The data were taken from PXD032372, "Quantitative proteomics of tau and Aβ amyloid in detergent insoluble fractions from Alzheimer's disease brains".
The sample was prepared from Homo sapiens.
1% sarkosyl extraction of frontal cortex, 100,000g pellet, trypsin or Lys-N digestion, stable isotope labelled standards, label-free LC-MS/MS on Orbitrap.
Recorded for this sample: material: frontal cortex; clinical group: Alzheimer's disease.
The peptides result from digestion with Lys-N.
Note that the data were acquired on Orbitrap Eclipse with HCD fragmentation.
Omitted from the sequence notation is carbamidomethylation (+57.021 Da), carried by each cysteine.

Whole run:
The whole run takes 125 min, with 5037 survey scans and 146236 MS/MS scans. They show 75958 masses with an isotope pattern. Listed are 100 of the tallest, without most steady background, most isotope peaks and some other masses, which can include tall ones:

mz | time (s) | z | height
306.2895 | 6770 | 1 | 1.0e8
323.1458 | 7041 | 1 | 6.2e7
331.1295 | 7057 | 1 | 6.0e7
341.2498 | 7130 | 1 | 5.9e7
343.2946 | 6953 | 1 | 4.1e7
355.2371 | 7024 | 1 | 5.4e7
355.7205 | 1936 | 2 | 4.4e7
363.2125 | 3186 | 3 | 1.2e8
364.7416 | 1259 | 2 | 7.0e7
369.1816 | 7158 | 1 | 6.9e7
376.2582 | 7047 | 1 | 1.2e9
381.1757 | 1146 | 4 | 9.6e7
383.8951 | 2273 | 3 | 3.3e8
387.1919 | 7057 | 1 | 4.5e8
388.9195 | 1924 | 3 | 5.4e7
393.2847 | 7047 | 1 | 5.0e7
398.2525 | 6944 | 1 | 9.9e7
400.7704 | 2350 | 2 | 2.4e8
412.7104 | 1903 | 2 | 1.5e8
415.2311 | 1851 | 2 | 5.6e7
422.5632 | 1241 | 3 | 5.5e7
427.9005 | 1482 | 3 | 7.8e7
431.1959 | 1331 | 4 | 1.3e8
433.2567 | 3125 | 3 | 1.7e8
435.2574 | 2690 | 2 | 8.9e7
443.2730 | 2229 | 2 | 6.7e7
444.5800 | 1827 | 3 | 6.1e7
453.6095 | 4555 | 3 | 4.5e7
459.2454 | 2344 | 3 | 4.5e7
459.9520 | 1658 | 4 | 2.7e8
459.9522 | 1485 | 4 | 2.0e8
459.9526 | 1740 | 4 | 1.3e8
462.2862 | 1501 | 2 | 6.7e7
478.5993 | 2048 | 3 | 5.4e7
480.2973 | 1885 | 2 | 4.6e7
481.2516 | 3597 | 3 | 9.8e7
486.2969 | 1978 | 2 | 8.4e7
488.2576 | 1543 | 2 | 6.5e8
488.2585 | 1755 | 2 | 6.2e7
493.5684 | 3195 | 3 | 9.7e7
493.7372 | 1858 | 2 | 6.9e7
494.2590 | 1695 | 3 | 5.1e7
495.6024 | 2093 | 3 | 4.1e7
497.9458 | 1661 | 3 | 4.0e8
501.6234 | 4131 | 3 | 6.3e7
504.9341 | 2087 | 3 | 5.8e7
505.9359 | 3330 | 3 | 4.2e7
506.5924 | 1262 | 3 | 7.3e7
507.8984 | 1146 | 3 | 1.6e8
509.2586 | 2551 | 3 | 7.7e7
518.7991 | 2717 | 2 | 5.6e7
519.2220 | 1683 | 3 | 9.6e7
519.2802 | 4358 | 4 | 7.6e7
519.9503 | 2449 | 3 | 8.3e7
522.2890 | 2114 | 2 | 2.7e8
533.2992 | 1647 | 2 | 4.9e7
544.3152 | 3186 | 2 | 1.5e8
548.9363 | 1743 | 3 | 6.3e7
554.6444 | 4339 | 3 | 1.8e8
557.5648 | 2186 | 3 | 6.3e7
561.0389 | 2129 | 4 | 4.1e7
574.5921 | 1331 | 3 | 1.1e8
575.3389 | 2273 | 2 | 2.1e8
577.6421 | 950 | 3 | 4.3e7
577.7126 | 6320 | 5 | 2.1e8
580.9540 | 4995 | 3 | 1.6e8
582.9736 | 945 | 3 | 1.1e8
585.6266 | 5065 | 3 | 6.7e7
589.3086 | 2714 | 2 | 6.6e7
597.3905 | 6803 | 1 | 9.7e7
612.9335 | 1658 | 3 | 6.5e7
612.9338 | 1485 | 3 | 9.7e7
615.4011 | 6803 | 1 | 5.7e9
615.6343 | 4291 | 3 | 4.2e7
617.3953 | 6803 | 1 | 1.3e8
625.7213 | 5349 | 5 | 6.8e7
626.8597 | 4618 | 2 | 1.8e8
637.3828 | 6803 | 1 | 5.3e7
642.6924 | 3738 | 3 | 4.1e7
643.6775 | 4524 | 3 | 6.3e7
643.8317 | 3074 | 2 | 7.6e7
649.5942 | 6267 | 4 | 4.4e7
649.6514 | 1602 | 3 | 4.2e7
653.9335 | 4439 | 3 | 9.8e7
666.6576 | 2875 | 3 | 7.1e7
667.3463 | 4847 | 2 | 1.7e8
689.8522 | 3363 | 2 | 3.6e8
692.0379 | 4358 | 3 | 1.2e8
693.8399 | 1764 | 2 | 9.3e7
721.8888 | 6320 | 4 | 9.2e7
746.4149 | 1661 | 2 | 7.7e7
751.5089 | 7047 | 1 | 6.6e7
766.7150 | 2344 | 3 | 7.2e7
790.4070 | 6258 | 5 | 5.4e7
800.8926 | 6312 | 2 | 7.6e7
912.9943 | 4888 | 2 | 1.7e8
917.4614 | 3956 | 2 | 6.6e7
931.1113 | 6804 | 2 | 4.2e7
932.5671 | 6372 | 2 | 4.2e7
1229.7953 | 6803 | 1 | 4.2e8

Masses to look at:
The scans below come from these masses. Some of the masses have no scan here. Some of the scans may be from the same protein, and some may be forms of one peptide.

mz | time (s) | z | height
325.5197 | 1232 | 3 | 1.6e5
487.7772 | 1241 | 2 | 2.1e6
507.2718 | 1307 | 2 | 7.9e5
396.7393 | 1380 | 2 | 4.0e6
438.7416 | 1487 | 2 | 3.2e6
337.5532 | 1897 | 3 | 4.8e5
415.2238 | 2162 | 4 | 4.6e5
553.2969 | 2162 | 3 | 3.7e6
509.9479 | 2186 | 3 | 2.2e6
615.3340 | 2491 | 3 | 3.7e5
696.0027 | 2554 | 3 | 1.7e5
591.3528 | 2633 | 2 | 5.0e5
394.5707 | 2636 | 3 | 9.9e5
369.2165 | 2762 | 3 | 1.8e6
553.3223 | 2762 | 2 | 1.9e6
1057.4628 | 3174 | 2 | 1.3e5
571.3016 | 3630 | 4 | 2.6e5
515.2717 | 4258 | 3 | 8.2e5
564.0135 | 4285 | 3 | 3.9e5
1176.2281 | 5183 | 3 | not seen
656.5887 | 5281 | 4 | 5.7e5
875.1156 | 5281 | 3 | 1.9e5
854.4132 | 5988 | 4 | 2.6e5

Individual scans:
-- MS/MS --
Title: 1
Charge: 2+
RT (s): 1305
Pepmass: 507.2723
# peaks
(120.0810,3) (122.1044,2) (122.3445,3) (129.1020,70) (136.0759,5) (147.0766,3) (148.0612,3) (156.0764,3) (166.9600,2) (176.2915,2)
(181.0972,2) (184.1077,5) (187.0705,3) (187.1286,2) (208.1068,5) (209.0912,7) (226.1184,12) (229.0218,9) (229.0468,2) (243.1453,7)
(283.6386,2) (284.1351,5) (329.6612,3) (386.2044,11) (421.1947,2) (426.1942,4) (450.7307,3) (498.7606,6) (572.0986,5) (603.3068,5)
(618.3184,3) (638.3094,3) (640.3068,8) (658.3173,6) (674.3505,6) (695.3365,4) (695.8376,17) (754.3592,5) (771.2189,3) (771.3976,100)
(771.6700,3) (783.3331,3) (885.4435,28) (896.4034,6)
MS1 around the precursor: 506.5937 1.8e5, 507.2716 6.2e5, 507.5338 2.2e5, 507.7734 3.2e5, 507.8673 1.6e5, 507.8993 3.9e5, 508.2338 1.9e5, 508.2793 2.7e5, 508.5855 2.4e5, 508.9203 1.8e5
Leading candidate: KNPAERADL - high
Protein: Dual specificity mitogen-activated protein kinase kinase 1 (MAP2K1, Q02750) (or a close relative)
Matched peaks:
y5: 603.3068
y6: 674.3505
y7: 771.3976
y7(2+): 386.2044
y8: 885.4435
b2: 243.1453
b2-NH3: 226.1184
prec-NH3(2+): 498.7606
internal-AD: 187.0705
internal-PAERAD: 640.3068

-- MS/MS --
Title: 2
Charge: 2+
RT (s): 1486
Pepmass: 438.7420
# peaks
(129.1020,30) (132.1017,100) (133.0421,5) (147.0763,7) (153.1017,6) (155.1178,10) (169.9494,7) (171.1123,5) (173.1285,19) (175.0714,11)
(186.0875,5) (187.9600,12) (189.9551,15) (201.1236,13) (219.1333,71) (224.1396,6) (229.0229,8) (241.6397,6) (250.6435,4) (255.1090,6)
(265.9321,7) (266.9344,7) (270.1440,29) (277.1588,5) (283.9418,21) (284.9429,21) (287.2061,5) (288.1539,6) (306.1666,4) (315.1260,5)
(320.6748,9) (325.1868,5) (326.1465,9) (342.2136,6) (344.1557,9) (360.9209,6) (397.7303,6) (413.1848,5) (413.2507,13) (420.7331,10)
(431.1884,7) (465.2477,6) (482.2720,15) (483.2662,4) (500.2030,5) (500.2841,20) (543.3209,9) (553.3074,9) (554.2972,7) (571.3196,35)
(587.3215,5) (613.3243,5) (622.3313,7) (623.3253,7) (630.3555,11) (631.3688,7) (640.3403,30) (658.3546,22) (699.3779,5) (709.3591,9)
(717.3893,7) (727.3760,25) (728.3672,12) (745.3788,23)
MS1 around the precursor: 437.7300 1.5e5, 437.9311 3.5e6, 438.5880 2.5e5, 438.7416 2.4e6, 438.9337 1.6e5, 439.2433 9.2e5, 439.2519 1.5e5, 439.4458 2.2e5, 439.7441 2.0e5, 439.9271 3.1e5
Leading candidate: KVNASASSL - very high
Protein: Fascin (FSCN1, Q16658)
Matched peaks:
y1: 132.1017
y2: 219.1333
y3: 306.1666
b3: 342.2136
b4: 413.2507
b5: 500.2841
b5(2+): 250.6435
b6: 571.3196
b7: 658.3546
b8: 745.3788
y2-H2O: 201.1236
y3-H2O: 288.1539
b3-NH3: 325.1868
b5-H2O: 482.2720
b5-H2O(2+): 241.6397
b6-H2O: 553.3074
b6-NH3: 554.2972
b6-H2O(2+): 277.1588
b7-H2O: 640.3403
b7-H2O(2+): 320.6748
b8-H2O: 727.3760
b8-NH3: 728.3672
a6: 543.3209
a7: 630.3555
a8: 717.3893
internal-SS-CO: 147.0763
internal-SS: 175.0714
internal-NA: 186.0875
internal-NASA: 344.1557

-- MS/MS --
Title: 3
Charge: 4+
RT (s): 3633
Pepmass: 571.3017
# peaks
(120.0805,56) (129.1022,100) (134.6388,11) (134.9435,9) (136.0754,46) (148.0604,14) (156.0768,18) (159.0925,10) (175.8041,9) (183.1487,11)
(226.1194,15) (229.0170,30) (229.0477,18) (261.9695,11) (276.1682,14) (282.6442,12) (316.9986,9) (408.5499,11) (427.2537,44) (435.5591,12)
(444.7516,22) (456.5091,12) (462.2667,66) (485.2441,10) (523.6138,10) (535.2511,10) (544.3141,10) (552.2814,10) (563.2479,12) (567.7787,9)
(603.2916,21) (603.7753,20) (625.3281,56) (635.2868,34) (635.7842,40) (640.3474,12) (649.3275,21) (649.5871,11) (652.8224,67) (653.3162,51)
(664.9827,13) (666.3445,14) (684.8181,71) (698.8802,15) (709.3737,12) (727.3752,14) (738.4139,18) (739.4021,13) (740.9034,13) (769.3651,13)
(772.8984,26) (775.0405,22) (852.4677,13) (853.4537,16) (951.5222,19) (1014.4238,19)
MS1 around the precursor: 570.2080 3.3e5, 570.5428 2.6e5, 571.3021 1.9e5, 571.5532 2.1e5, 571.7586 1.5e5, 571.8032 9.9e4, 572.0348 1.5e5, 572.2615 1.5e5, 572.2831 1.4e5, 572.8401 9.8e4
Leading candidate: KWSVHIAM[+15.9949]HPQVNIYSVTR - high
Protein: Fascin (FSCN1, Q16658)
Matched peaks:
y2: 276.1682
y4: 462.2667
y5: 625.3281
y6: 738.4139
y7: 852.4677
y8: 951.5222
b8(2+): 485.2441
b11(2+): 666.3445
b13(2+): 772.8984
imm. Y: 136.0754
imm. W: 159.0925

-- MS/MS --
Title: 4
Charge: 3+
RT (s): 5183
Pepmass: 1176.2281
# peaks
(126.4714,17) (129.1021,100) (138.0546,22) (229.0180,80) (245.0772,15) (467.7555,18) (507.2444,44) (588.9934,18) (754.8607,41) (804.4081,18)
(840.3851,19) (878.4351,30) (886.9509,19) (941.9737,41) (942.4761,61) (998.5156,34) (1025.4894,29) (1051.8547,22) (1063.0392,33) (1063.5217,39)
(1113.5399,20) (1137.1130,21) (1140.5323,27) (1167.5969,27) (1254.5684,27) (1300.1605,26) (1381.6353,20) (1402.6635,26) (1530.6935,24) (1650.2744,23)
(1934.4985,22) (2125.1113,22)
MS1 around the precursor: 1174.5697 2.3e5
Leading candidate: KVTGTLDANRSSYDVFQLEFNDGAYNIKDSTG isolated at M+1 - high
Protein: Fascin (FSCN1, Q16658)
Matched peaks:
y5: 507.2444
y10: 1025.4894
y11: 1140.5323
y12: 1254.5684
y14: 1530.6935
b15(2+): 804.4081
b17(2+): 941.9737
b18(2+): 998.5156
b19(2+): 1063.0392
b17(2+) iso1: 942.4761

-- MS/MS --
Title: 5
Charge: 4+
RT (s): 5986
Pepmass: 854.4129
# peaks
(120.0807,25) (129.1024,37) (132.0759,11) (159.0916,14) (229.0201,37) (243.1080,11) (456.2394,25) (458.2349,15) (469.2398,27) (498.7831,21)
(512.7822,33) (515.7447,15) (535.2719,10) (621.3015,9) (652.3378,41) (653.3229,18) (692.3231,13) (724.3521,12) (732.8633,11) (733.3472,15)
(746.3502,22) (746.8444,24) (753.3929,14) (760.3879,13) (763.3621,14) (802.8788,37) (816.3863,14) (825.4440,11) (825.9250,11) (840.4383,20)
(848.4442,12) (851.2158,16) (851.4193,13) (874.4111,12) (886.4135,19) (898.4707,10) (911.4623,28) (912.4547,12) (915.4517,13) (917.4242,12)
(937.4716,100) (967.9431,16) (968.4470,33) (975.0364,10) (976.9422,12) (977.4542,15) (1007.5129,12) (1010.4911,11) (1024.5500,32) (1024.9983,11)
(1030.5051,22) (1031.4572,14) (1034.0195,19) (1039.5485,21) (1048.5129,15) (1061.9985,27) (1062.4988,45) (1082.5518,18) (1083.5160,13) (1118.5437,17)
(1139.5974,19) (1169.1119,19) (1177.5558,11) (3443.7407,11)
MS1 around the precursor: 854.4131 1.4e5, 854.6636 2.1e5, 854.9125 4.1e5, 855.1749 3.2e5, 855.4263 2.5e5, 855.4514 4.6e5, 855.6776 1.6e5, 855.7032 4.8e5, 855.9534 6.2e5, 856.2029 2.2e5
Leading candidate: KRSDAEEVDFAGWLCSTIGLNQPSTPTHAAGV - high
Protein: Dual specificity mitogen-activated protein kinase kinase 1 (MAP2K1, Q02750)
Matched peaks:
y7: 652.3378
y8: 753.3929
y10: 937.4716
y10(2+): 469.2398
y17(2+): 825.9250
b7: 816.3863
b8: 915.4517
b8(2+): 458.2349
b9(2+): 515.7447
b10: 1177.5558
b13(2+): 746.3502
b14(2+): 802.8788
b17(2+): 976.9422
b19(2+): 1061.9985
b20(2+): 1118.5437
y11-NH3: 1048.5129
b16-H2O(2+): 917.4242
b17-H2O(2+): 967.9431
b17-NH3(2+): 968.4470
internal-PSTPTH: 621.3015
imm. F: 120.0807
imm. W: 159.0916
b19(2+) iso1: 1062.4988

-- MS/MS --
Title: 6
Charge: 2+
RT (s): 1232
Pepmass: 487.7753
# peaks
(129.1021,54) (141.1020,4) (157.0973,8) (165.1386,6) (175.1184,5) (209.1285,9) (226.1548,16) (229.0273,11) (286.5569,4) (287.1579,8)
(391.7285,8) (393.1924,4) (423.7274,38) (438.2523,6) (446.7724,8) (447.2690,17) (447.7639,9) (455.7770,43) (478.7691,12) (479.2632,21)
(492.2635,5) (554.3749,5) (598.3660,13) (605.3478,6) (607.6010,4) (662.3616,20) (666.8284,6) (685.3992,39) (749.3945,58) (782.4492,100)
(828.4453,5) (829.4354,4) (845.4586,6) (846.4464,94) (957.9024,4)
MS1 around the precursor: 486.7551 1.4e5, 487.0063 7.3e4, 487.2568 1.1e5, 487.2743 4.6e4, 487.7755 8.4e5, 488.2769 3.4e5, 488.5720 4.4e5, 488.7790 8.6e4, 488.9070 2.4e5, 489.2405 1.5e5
Leading candidate: KPSGLVM[+15.9949]AR - very high
Protein: Dual specificity mitogen-activated protein kinase kinase 1 (MAP2K1, Q02750)
Matched peaks:
y1: 175.1184
y3: 393.1924
y4: 492.2635
y5: 605.3478
y6: 662.3616
y7: 749.3945
y8: 846.4464
y8(2+): 423.7274
b2: 226.1548
y6-CH4SO: 598.3660
y7-CH4SO: 685.3992
y8-CH4SO: 782.4492
y8-H2O: 828.4453
y8-CH4SO(2+): 391.7285
b2-NH3: 209.1285
prec-CH4SO(2+): 455.7770
prec-H2O(2+): 478.7691
prec-NH3(2+): 479.2632

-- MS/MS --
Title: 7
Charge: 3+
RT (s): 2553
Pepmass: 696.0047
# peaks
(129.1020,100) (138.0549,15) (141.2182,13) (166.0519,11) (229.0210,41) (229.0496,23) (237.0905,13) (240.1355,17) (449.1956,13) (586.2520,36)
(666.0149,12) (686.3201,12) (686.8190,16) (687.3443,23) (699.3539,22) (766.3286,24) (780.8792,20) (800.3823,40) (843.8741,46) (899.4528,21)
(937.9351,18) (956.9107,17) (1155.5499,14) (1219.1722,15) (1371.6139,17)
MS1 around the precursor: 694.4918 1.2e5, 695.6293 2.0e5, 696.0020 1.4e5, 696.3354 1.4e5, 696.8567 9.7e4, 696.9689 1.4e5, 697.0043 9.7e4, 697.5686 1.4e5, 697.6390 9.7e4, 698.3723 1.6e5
Leading candidate: KEALICPTCNVTIHNRC - high
Protein: Rho guanine nucleotide exchange factor 2 (ARHGEF2, Q92974)
Matched peaks:
y3: 449.1956
y4: 586.2520
y6: 800.3823
y7: 899.4528
y11: 1371.6139
y11(2+): 686.3201
y12(2+): 766.3286
b2-H2O: 240.1355
y11(2+) iso1: 686.8190

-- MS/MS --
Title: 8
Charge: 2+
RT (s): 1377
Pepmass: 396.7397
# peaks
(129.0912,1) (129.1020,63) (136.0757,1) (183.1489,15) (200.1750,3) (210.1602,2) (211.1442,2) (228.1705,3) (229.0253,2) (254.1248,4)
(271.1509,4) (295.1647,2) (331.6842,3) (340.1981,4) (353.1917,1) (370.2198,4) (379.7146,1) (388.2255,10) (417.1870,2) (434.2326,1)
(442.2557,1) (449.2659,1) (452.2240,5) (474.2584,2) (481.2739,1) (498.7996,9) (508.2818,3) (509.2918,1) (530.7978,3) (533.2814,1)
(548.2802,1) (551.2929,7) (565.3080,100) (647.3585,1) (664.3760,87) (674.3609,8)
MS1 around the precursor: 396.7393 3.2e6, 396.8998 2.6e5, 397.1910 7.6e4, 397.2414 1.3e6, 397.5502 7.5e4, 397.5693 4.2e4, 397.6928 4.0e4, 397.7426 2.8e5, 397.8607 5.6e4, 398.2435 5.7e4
Leading candidate: KVGGRYL - very high
Protein: Fascin (FSCN1, Q16658)
Matched peaks:
y2: 295.1647
y4: 508.2818
y5: 565.3080
y6: 664.3760
b2: 228.1705
y5-NH3: 548.2802
b2-H2O: 210.1602
b2-NH3: 211.1442
a2: 200.1750
prec-NH3(2+): 388.2255
internal-GGR: 271.1509
internal-VGGR: 370.2198
imm. Y: 136.0757

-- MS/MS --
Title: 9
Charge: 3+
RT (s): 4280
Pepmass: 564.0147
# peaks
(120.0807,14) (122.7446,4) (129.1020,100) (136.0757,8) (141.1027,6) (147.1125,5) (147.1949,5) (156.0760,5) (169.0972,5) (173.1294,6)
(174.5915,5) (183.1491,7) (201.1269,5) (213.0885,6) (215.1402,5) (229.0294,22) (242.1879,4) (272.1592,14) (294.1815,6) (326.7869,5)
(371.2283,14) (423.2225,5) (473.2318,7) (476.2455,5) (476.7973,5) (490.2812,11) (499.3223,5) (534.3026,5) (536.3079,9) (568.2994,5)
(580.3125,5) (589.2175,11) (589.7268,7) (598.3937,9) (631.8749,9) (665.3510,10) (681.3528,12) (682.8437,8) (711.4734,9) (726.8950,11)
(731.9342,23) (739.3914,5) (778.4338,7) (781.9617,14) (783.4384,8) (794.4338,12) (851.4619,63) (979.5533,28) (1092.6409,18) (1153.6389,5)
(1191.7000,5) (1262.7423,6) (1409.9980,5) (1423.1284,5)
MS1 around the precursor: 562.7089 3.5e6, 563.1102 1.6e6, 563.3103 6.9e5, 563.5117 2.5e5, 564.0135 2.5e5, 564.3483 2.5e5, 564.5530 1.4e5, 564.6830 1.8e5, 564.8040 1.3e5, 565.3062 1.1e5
Leading candidate: KVSIAVIKGLTYLRE - very high
Protein: Dual specificity mitogen-activated protein kinase kinase 1 (MAP2K1, Q02750)
Matched peaks:
y4: 580.3125
y5: 681.3528
y6: 794.4338
y7: 851.4619
y8: 979.5533
y8(2+): 490.2812
y9: 1092.6409
y10: 1191.7000
y11: 1262.7423
y11(2+): 631.8749
y13(2+): 731.9342
b5: 499.3223
b6: 598.3937
b7: 711.4734
internal-SIA: 272.1592
internal-VSIA: 371.2283
internal-TYLR: 534.3026
imm. Y: 136.0757
Probable second peptide in the scan: KTQDPAKAPNTPDILEIEFK [z=4] - y1 147.1125, y2 294.1815, y3 423.2225, b4 473.2318, y4 536.3079, y5 665.3510, y6 778.4338

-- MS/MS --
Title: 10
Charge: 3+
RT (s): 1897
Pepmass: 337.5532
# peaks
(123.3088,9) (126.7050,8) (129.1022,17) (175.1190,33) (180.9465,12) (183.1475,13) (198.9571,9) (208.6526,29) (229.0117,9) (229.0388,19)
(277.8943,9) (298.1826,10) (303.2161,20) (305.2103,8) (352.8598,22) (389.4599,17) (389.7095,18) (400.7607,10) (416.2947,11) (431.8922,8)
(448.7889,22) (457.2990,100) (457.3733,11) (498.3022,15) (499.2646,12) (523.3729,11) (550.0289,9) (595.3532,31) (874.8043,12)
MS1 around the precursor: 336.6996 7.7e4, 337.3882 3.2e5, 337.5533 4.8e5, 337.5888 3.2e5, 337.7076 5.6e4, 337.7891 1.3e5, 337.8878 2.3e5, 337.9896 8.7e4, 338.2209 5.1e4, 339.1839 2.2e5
Leading candidate: PLRLDIKR - very high
Protein: Coatomer subunit beta' (COPB2, P35606)
Matched peaks:
y1: 175.1190
y2: 303.2161
y3: 416.2947
y3(2+): 208.6526
y6(2+): 400.7607
y7(2+): 457.2990
b5: 595.3532
b5(2+): 298.1826
y7-NH3(2+): 448.7889
a2: 183.1475
internal-LRLD: 498.3022

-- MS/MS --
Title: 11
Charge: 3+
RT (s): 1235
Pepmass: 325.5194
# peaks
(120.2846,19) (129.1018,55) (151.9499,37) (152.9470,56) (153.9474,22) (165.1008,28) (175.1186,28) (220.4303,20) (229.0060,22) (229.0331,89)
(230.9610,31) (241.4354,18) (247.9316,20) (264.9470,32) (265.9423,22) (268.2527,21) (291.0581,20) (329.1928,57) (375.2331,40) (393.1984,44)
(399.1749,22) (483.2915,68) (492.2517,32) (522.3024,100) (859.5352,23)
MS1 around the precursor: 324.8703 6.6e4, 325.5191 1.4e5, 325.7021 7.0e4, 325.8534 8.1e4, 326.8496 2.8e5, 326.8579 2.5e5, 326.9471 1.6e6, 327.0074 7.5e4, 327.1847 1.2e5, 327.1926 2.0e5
Same neutral mass as scan 6, at another charge and at about the same time. Shared peaks include scan 6's y1, y3 and y4.
Leading candidate: KPSGLVM[+15.9949]AR - high
Protein: Dual specificity mitogen-activated protein kinase kinase 1 (MAP2K1, Q02750)
Matched peaks:
y1: 175.1186
y3: 393.1984
y4: 492.2517
b5: 483.2915
y3-CH4SO: 329.1928

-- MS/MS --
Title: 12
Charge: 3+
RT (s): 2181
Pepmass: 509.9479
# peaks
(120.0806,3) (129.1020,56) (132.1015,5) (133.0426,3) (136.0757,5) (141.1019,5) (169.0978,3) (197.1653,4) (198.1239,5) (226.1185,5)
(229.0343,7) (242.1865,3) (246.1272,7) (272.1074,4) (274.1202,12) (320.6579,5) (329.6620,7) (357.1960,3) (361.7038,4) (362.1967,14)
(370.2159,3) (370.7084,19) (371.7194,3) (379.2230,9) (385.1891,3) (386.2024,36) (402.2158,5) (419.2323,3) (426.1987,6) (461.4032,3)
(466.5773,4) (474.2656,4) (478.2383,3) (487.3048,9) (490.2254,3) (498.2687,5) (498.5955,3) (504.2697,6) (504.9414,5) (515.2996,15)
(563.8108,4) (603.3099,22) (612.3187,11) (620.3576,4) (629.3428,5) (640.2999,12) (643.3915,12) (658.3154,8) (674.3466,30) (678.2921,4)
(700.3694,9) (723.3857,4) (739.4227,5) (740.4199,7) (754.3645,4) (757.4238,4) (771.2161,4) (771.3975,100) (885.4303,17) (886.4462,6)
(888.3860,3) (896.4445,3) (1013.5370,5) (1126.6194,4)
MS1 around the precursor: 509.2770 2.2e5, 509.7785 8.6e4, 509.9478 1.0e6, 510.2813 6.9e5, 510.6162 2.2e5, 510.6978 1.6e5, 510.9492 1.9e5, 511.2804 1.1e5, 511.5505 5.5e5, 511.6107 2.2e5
Relative to scan 1, the neutral mass is about 514.29 Da heavier. Shared peaks include scan 1's y5, y6, y7, y7(2+) and y8.
Leading candidate: KCLIKNPAERADL - very high
Protein: Dual specificity mitogen-activated protein kinase kinase 1 (MAP2K1, Q02750) (or a close relative)
Matched peaks:
y1: 132.1015
y4: 474.2656
y5: 603.3099
y6: 674.3466
y7: 771.3975
y7(2+): 386.2024
y8: 885.4303
y9: 1013.5370
y10: 1126.6194
y10(2+): 563.8108
y11(2+): 620.3576
y12(2+): 700.3694
b3: 402.2158
b4: 515.2996
b5: 643.3915
b6(2+): 379.2230
y7-NH3: 754.3645
b2-NH3: 272.1074
b3-NH3: 385.1891
b4-NH3: 498.2687
b6-H2O: 739.4227
b6-NH3: 740.4199
b6-H2O(2+): 370.2159
b6-NH3(2+): 370.7084
b7-NH3(2+): 419.2323
a4: 487.3048
prec-NH3(3+): 504.2697
internal-PA-CO: 141.1019
internal-PA: 169.0978
internal-IK: 242.1865
internal-CL-CO: 246.1272
internal-CL: 274.1202
internal-PAERAD: 640.2999
imm. C(cam): 133.0426

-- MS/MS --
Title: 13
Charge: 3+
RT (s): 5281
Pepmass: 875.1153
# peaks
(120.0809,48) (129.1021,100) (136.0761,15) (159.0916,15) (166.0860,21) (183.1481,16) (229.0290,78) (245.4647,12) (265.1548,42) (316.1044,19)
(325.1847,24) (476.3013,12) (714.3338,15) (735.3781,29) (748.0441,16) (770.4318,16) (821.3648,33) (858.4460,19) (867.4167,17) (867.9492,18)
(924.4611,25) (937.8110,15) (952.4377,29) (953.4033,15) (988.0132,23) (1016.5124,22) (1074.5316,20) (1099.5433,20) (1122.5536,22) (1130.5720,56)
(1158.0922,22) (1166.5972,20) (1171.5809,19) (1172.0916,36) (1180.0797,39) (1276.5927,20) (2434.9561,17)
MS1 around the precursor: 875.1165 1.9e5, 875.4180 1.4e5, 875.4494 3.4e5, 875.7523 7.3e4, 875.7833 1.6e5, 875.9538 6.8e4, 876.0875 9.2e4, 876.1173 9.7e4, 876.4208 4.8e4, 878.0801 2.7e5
Leading candidate: KVGELKDDDFEKISELGAGNGGVVF - high
Protein: Dual specificity mitogen-activated protein kinase kinase 1 (MAP2K1, Q02750)
Matched peaks:
y1: 166.0860
y2: 265.1548
b7: 770.4318
b11: 1276.5927
b15(2+): 867.4167
b18(2+): 988.0132
b19(2+): 1016.5124
b22(2+): 1130.5720
b23(2+): 1180.0797
b23-NH3(2+): 1171.5809
imm. F: 120.0809
b23-NH3(2+) iso1: 1172.0916

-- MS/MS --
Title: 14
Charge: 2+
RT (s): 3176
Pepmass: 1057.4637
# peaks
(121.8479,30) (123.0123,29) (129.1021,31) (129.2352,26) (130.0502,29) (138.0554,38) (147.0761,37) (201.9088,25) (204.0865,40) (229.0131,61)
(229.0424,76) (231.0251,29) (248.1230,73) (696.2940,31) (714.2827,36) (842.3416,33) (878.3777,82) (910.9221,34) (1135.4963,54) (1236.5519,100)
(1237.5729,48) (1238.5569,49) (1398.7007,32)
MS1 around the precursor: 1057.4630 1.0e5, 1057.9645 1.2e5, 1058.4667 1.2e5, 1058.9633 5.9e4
Leading candidate: KICEQFEAETPTDSETTQ - low
Protein: Peroxisomal biogenesis factor 19 (PEX19, P40855), if the peptide is right
Matched peaks:
y1: 147.0761
y2: 248.1230
y8: 878.3777
b9: 1135.4963
b10: 1236.5519
y1-NH3: 130.0502

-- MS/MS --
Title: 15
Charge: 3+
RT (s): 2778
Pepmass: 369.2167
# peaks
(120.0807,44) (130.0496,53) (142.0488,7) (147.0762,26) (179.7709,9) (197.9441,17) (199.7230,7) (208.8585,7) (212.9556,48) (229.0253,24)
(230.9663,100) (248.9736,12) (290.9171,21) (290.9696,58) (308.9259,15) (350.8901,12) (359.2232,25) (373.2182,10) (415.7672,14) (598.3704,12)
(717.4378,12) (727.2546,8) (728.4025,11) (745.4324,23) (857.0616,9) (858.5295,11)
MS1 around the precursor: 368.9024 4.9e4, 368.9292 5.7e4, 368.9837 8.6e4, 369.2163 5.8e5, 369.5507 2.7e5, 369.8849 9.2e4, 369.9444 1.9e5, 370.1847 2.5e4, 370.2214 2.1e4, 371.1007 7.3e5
Leading candidate: KRLEAFLTQ - very high
Protein: Dual specificity mitogen-activated protein kinase kinase 1 (MAP2K1, Q02750) (or a close relative)
Matched peaks:
y1: 147.0762
b5: 598.3704
b6: 745.4324
b6(2+): 373.2182
b7: 858.5295
y1-NH3: 130.0496
b6-NH3: 728.4025
a6: 717.4378
imm. F: 120.0807

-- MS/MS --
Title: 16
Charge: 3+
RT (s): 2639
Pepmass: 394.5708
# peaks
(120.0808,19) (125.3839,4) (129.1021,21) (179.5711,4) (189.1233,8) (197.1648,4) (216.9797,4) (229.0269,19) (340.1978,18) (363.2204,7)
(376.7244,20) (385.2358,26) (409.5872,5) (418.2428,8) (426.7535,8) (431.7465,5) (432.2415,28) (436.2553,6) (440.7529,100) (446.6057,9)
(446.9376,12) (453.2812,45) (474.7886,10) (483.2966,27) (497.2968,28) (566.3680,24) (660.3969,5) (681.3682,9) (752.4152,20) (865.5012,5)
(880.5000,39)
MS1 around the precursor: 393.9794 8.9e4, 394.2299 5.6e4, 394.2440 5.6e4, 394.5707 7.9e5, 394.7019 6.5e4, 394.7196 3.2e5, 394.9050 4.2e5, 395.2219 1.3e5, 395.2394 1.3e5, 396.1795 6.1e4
Leading candidate: KAGRIPEQILG - high
Protein: Dual specificity mitogen-activated protein kinase kinase 1 (MAP2K1, Q02750)
Matched peaks:
y2: 189.1233
b7(2+): 376.7244
b8: 880.5000
b8(2+): 440.7529
b9(2+): 497.2968
y7-NH3: 752.4152
b3-H2O(2+): 120.0808
b8-H2O(2+): 431.7465
b8-NH3(2+): 432.2415

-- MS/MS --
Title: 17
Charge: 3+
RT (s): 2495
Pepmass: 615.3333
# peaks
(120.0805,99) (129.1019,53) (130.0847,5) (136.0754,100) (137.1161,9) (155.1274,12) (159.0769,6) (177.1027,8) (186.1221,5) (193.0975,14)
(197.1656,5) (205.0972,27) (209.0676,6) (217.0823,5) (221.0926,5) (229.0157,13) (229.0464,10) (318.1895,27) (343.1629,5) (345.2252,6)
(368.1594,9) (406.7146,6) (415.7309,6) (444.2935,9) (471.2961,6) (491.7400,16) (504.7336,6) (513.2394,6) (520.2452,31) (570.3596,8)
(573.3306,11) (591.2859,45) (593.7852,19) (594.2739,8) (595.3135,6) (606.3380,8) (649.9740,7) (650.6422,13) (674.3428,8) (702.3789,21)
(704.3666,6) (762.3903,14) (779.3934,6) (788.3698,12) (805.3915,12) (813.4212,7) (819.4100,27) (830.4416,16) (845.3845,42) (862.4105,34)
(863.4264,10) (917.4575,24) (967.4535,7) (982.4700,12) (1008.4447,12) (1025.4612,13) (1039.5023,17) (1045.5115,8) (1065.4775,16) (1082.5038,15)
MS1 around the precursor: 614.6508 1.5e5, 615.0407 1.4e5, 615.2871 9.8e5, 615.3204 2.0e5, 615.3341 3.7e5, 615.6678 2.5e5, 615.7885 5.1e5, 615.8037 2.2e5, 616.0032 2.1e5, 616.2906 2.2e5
Leading candidate: KQLTVTQQSQEEVARV - very high
Protein: Huntingtin-interacting protein 1-related protein (HIP1R, O75146)
Matched peaks:
y3: 345.2252
y4: 444.2935
y5: 573.3306
y6: 702.3789
y7: 830.4416
y8: 917.4575
y9: 1045.5115
b4: 471.2961
b5: 570.3596
y7-NH3: 813.4212
y7-H2O(2+): 406.7146
b2-H2O(2+): 120.0805

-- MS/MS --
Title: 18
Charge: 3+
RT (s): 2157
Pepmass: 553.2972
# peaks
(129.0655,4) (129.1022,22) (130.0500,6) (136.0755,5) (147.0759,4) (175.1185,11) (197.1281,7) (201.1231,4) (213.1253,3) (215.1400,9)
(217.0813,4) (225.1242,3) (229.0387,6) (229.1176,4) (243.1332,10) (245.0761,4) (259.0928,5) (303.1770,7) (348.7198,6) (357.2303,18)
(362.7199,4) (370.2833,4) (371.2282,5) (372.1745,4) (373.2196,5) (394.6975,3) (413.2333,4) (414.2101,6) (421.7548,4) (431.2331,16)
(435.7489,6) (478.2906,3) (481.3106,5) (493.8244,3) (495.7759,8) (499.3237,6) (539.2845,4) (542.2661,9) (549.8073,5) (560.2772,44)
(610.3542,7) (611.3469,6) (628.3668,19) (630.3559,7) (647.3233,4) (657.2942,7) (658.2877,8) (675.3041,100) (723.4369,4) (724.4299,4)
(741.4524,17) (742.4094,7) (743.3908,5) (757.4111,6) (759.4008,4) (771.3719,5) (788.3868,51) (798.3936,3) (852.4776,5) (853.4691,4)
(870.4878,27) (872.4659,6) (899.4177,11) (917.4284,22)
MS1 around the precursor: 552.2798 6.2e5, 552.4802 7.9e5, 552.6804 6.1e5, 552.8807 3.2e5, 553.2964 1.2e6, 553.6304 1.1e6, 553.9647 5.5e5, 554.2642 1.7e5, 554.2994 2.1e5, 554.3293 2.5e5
Leading candidate: KKLEELELDEQQR - very high
Protein: Dual specificity mitogen-activated protein kinase kinase 1 (MAP2K1, Q02750)
Matched peaks:
y1: 175.1185
y2: 303.1770
y3: 431.2331
y4: 560.2772
y5: 675.3041
y6: 788.3868
y6(2+): 394.6975
y7: 917.4284
b2(2+): 129.1022
b3: 370.2833
b4: 499.3237
b5: 628.3668
b6: 741.4524
b6(2+): 371.2282
b7: 870.4878
b7(2+): 435.7489
b9(2+): 549.8073
y3-NH3: 414.2101
y4-H2O: 542.2661
y5-H2O: 657.2942
y7-H2O: 899.4177
b4-H2O: 481.3106
b5-H2O: 610.3542
b6-H2O: 723.4369
b6-NH3: 724.4299
b7-H2O: 852.4776
b7-NH3: 853.4691
internal-LD-CO: 201.1231
internal-LE-CO: 215.1400
internal-DE-CO: 217.0813
internal-LE-H2O: 225.1242
internal-LD: 229.1176
internal-LE: 243.1332
internal-DE: 245.0761
internal-EE: 259.0928
internal-LEE: 372.1745

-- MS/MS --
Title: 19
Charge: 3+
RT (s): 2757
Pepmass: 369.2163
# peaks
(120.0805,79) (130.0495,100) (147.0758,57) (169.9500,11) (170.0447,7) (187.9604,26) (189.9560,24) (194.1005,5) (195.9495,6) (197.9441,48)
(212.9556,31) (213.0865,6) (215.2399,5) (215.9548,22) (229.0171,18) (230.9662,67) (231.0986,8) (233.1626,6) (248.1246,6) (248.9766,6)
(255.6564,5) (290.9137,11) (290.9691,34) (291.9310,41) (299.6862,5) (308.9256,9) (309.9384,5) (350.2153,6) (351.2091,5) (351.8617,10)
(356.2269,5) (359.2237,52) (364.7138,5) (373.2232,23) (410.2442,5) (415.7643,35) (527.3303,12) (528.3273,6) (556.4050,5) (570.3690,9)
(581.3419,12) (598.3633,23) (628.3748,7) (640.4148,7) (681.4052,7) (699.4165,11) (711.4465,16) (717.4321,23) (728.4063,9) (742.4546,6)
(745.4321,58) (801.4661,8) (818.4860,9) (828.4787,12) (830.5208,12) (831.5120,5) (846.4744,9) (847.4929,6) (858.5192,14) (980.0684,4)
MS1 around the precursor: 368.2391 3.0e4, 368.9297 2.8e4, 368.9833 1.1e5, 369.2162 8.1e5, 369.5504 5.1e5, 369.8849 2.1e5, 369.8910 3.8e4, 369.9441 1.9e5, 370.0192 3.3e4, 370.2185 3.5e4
Same precursor as scan 15 and at about the same time. Shared peaks include that scan's b5, b6, b6(2+), b7 and y1.
Leading candidate: KRLEAFLTQ - very high
Protein: Dual specificity mitogen-activated protein kinase kinase 1 (MAP2K1, Q02750) (or a close relative)
Matched peaks:
y1: 147.0758
y2: 248.1246
b4: 527.3303
b5: 598.3633
b5(2+): 299.6862
b6: 745.4321
b6(2+): 373.2232
b7: 858.5192
y1-NH3: 130.0495
y2-NH3: 231.0986
b4-NH3(2+): 255.6564
b5-NH3: 581.3419
b6-NH3: 728.4063
b6-NH3(2+): 364.7138
a5: 570.3690
a7: 830.5208
imm. F: 120.0805

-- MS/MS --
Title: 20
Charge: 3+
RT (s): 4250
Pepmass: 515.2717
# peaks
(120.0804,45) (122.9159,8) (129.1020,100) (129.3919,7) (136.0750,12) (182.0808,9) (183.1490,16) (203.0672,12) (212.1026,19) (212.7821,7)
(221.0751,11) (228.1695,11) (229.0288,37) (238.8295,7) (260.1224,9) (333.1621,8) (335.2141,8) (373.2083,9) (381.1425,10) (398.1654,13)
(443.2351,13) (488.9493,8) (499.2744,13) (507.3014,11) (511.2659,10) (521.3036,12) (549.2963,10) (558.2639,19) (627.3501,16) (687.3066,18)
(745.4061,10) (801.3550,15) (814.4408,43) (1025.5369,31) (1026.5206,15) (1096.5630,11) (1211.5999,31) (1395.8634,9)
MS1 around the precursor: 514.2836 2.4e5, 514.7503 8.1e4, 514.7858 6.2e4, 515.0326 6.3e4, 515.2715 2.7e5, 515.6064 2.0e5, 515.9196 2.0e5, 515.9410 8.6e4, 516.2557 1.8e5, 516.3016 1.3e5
Leading candidate: unidentified

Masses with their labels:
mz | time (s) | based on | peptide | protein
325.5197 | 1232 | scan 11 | KPSGLVM[+15.9949]AR | MAP2K1
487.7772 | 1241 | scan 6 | KPSGLVM[+15.9949]AR | MAP2K1
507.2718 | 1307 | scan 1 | KNPAERADL | MAP2K1 (or a close relative)
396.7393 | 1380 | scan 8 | KVGGRYL | FSCN1
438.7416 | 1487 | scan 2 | KVNASASSL | FSCN1
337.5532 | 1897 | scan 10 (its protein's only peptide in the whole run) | PLRLDIKR | COPB2 (rests on one peptide)
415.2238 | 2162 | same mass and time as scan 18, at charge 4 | KKLEELELDEQQR | MAP2K1
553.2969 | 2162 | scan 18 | KKLEELELDEQQR | MAP2K1
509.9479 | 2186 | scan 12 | KCLIKNPAERADL | MAP2K1 (or a close relative)
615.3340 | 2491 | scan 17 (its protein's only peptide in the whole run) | KQLTVTQQSQEEVARV | HIP1R (rests on one peptide)
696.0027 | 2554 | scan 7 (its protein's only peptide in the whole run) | KEALICPTCNVTIHNRC | ARHGEF2 (rests on one peptide)
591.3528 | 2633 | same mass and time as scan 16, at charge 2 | KAGRIPEQILG | MAP2K1
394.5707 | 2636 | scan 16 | KAGRIPEQILG | MAP2K1
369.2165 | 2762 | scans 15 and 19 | KRLEAFLTQ | MAP2K1 (or a close relative)
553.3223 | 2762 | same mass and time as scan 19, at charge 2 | KRLEAFLTQ | MAP2K1 (or a close relative)
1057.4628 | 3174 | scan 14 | KICEQFEAETPTDSETTQ (uncertain) | PEX19, if the peptide is right
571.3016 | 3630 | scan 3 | KWSVHIAM[+15.9949]HPQVNIYSVTR | FSCN1
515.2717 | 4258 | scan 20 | unknown | -
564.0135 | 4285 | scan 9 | KVSIAVIKGLTYLRE | MAP2K1
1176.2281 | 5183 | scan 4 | KVTGTLDANRSSYDVFQLEFNDGAYNIKDSTG isolated at M+1 | FSCN1
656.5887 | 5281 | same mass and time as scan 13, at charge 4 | KVGELKDDDFEKISELGAGNGGVVF | MAP2K1
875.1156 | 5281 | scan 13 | KVGELKDDDFEKISELGAGNGGVVF | MAP2K1
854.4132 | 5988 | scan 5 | KRSDAEEVDFAGWLCSTIGLNQPSTPTHAAGV | MAP2K1

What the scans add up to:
- Scans 1, 5, 6, 9, 11, 12, 13, 15, 16, 18 and 19: 9 peptides of Dual specificity mitogen-activated protein kinase kinase 1 (MAP2K1, Q02750). These scans cover residues 35-56, 59-83, 88-96, 157-182, 340-352 and 362-393 of its 393 residues. 3 of the peptides could also come from a close relative.
- Scans 2, 3, 4 and 8: 4 peptides of Fascin (FSCN1, Q16658). These scans cover residues 32-40, 131-149, 399-430 and 464-470 of its 493 residues.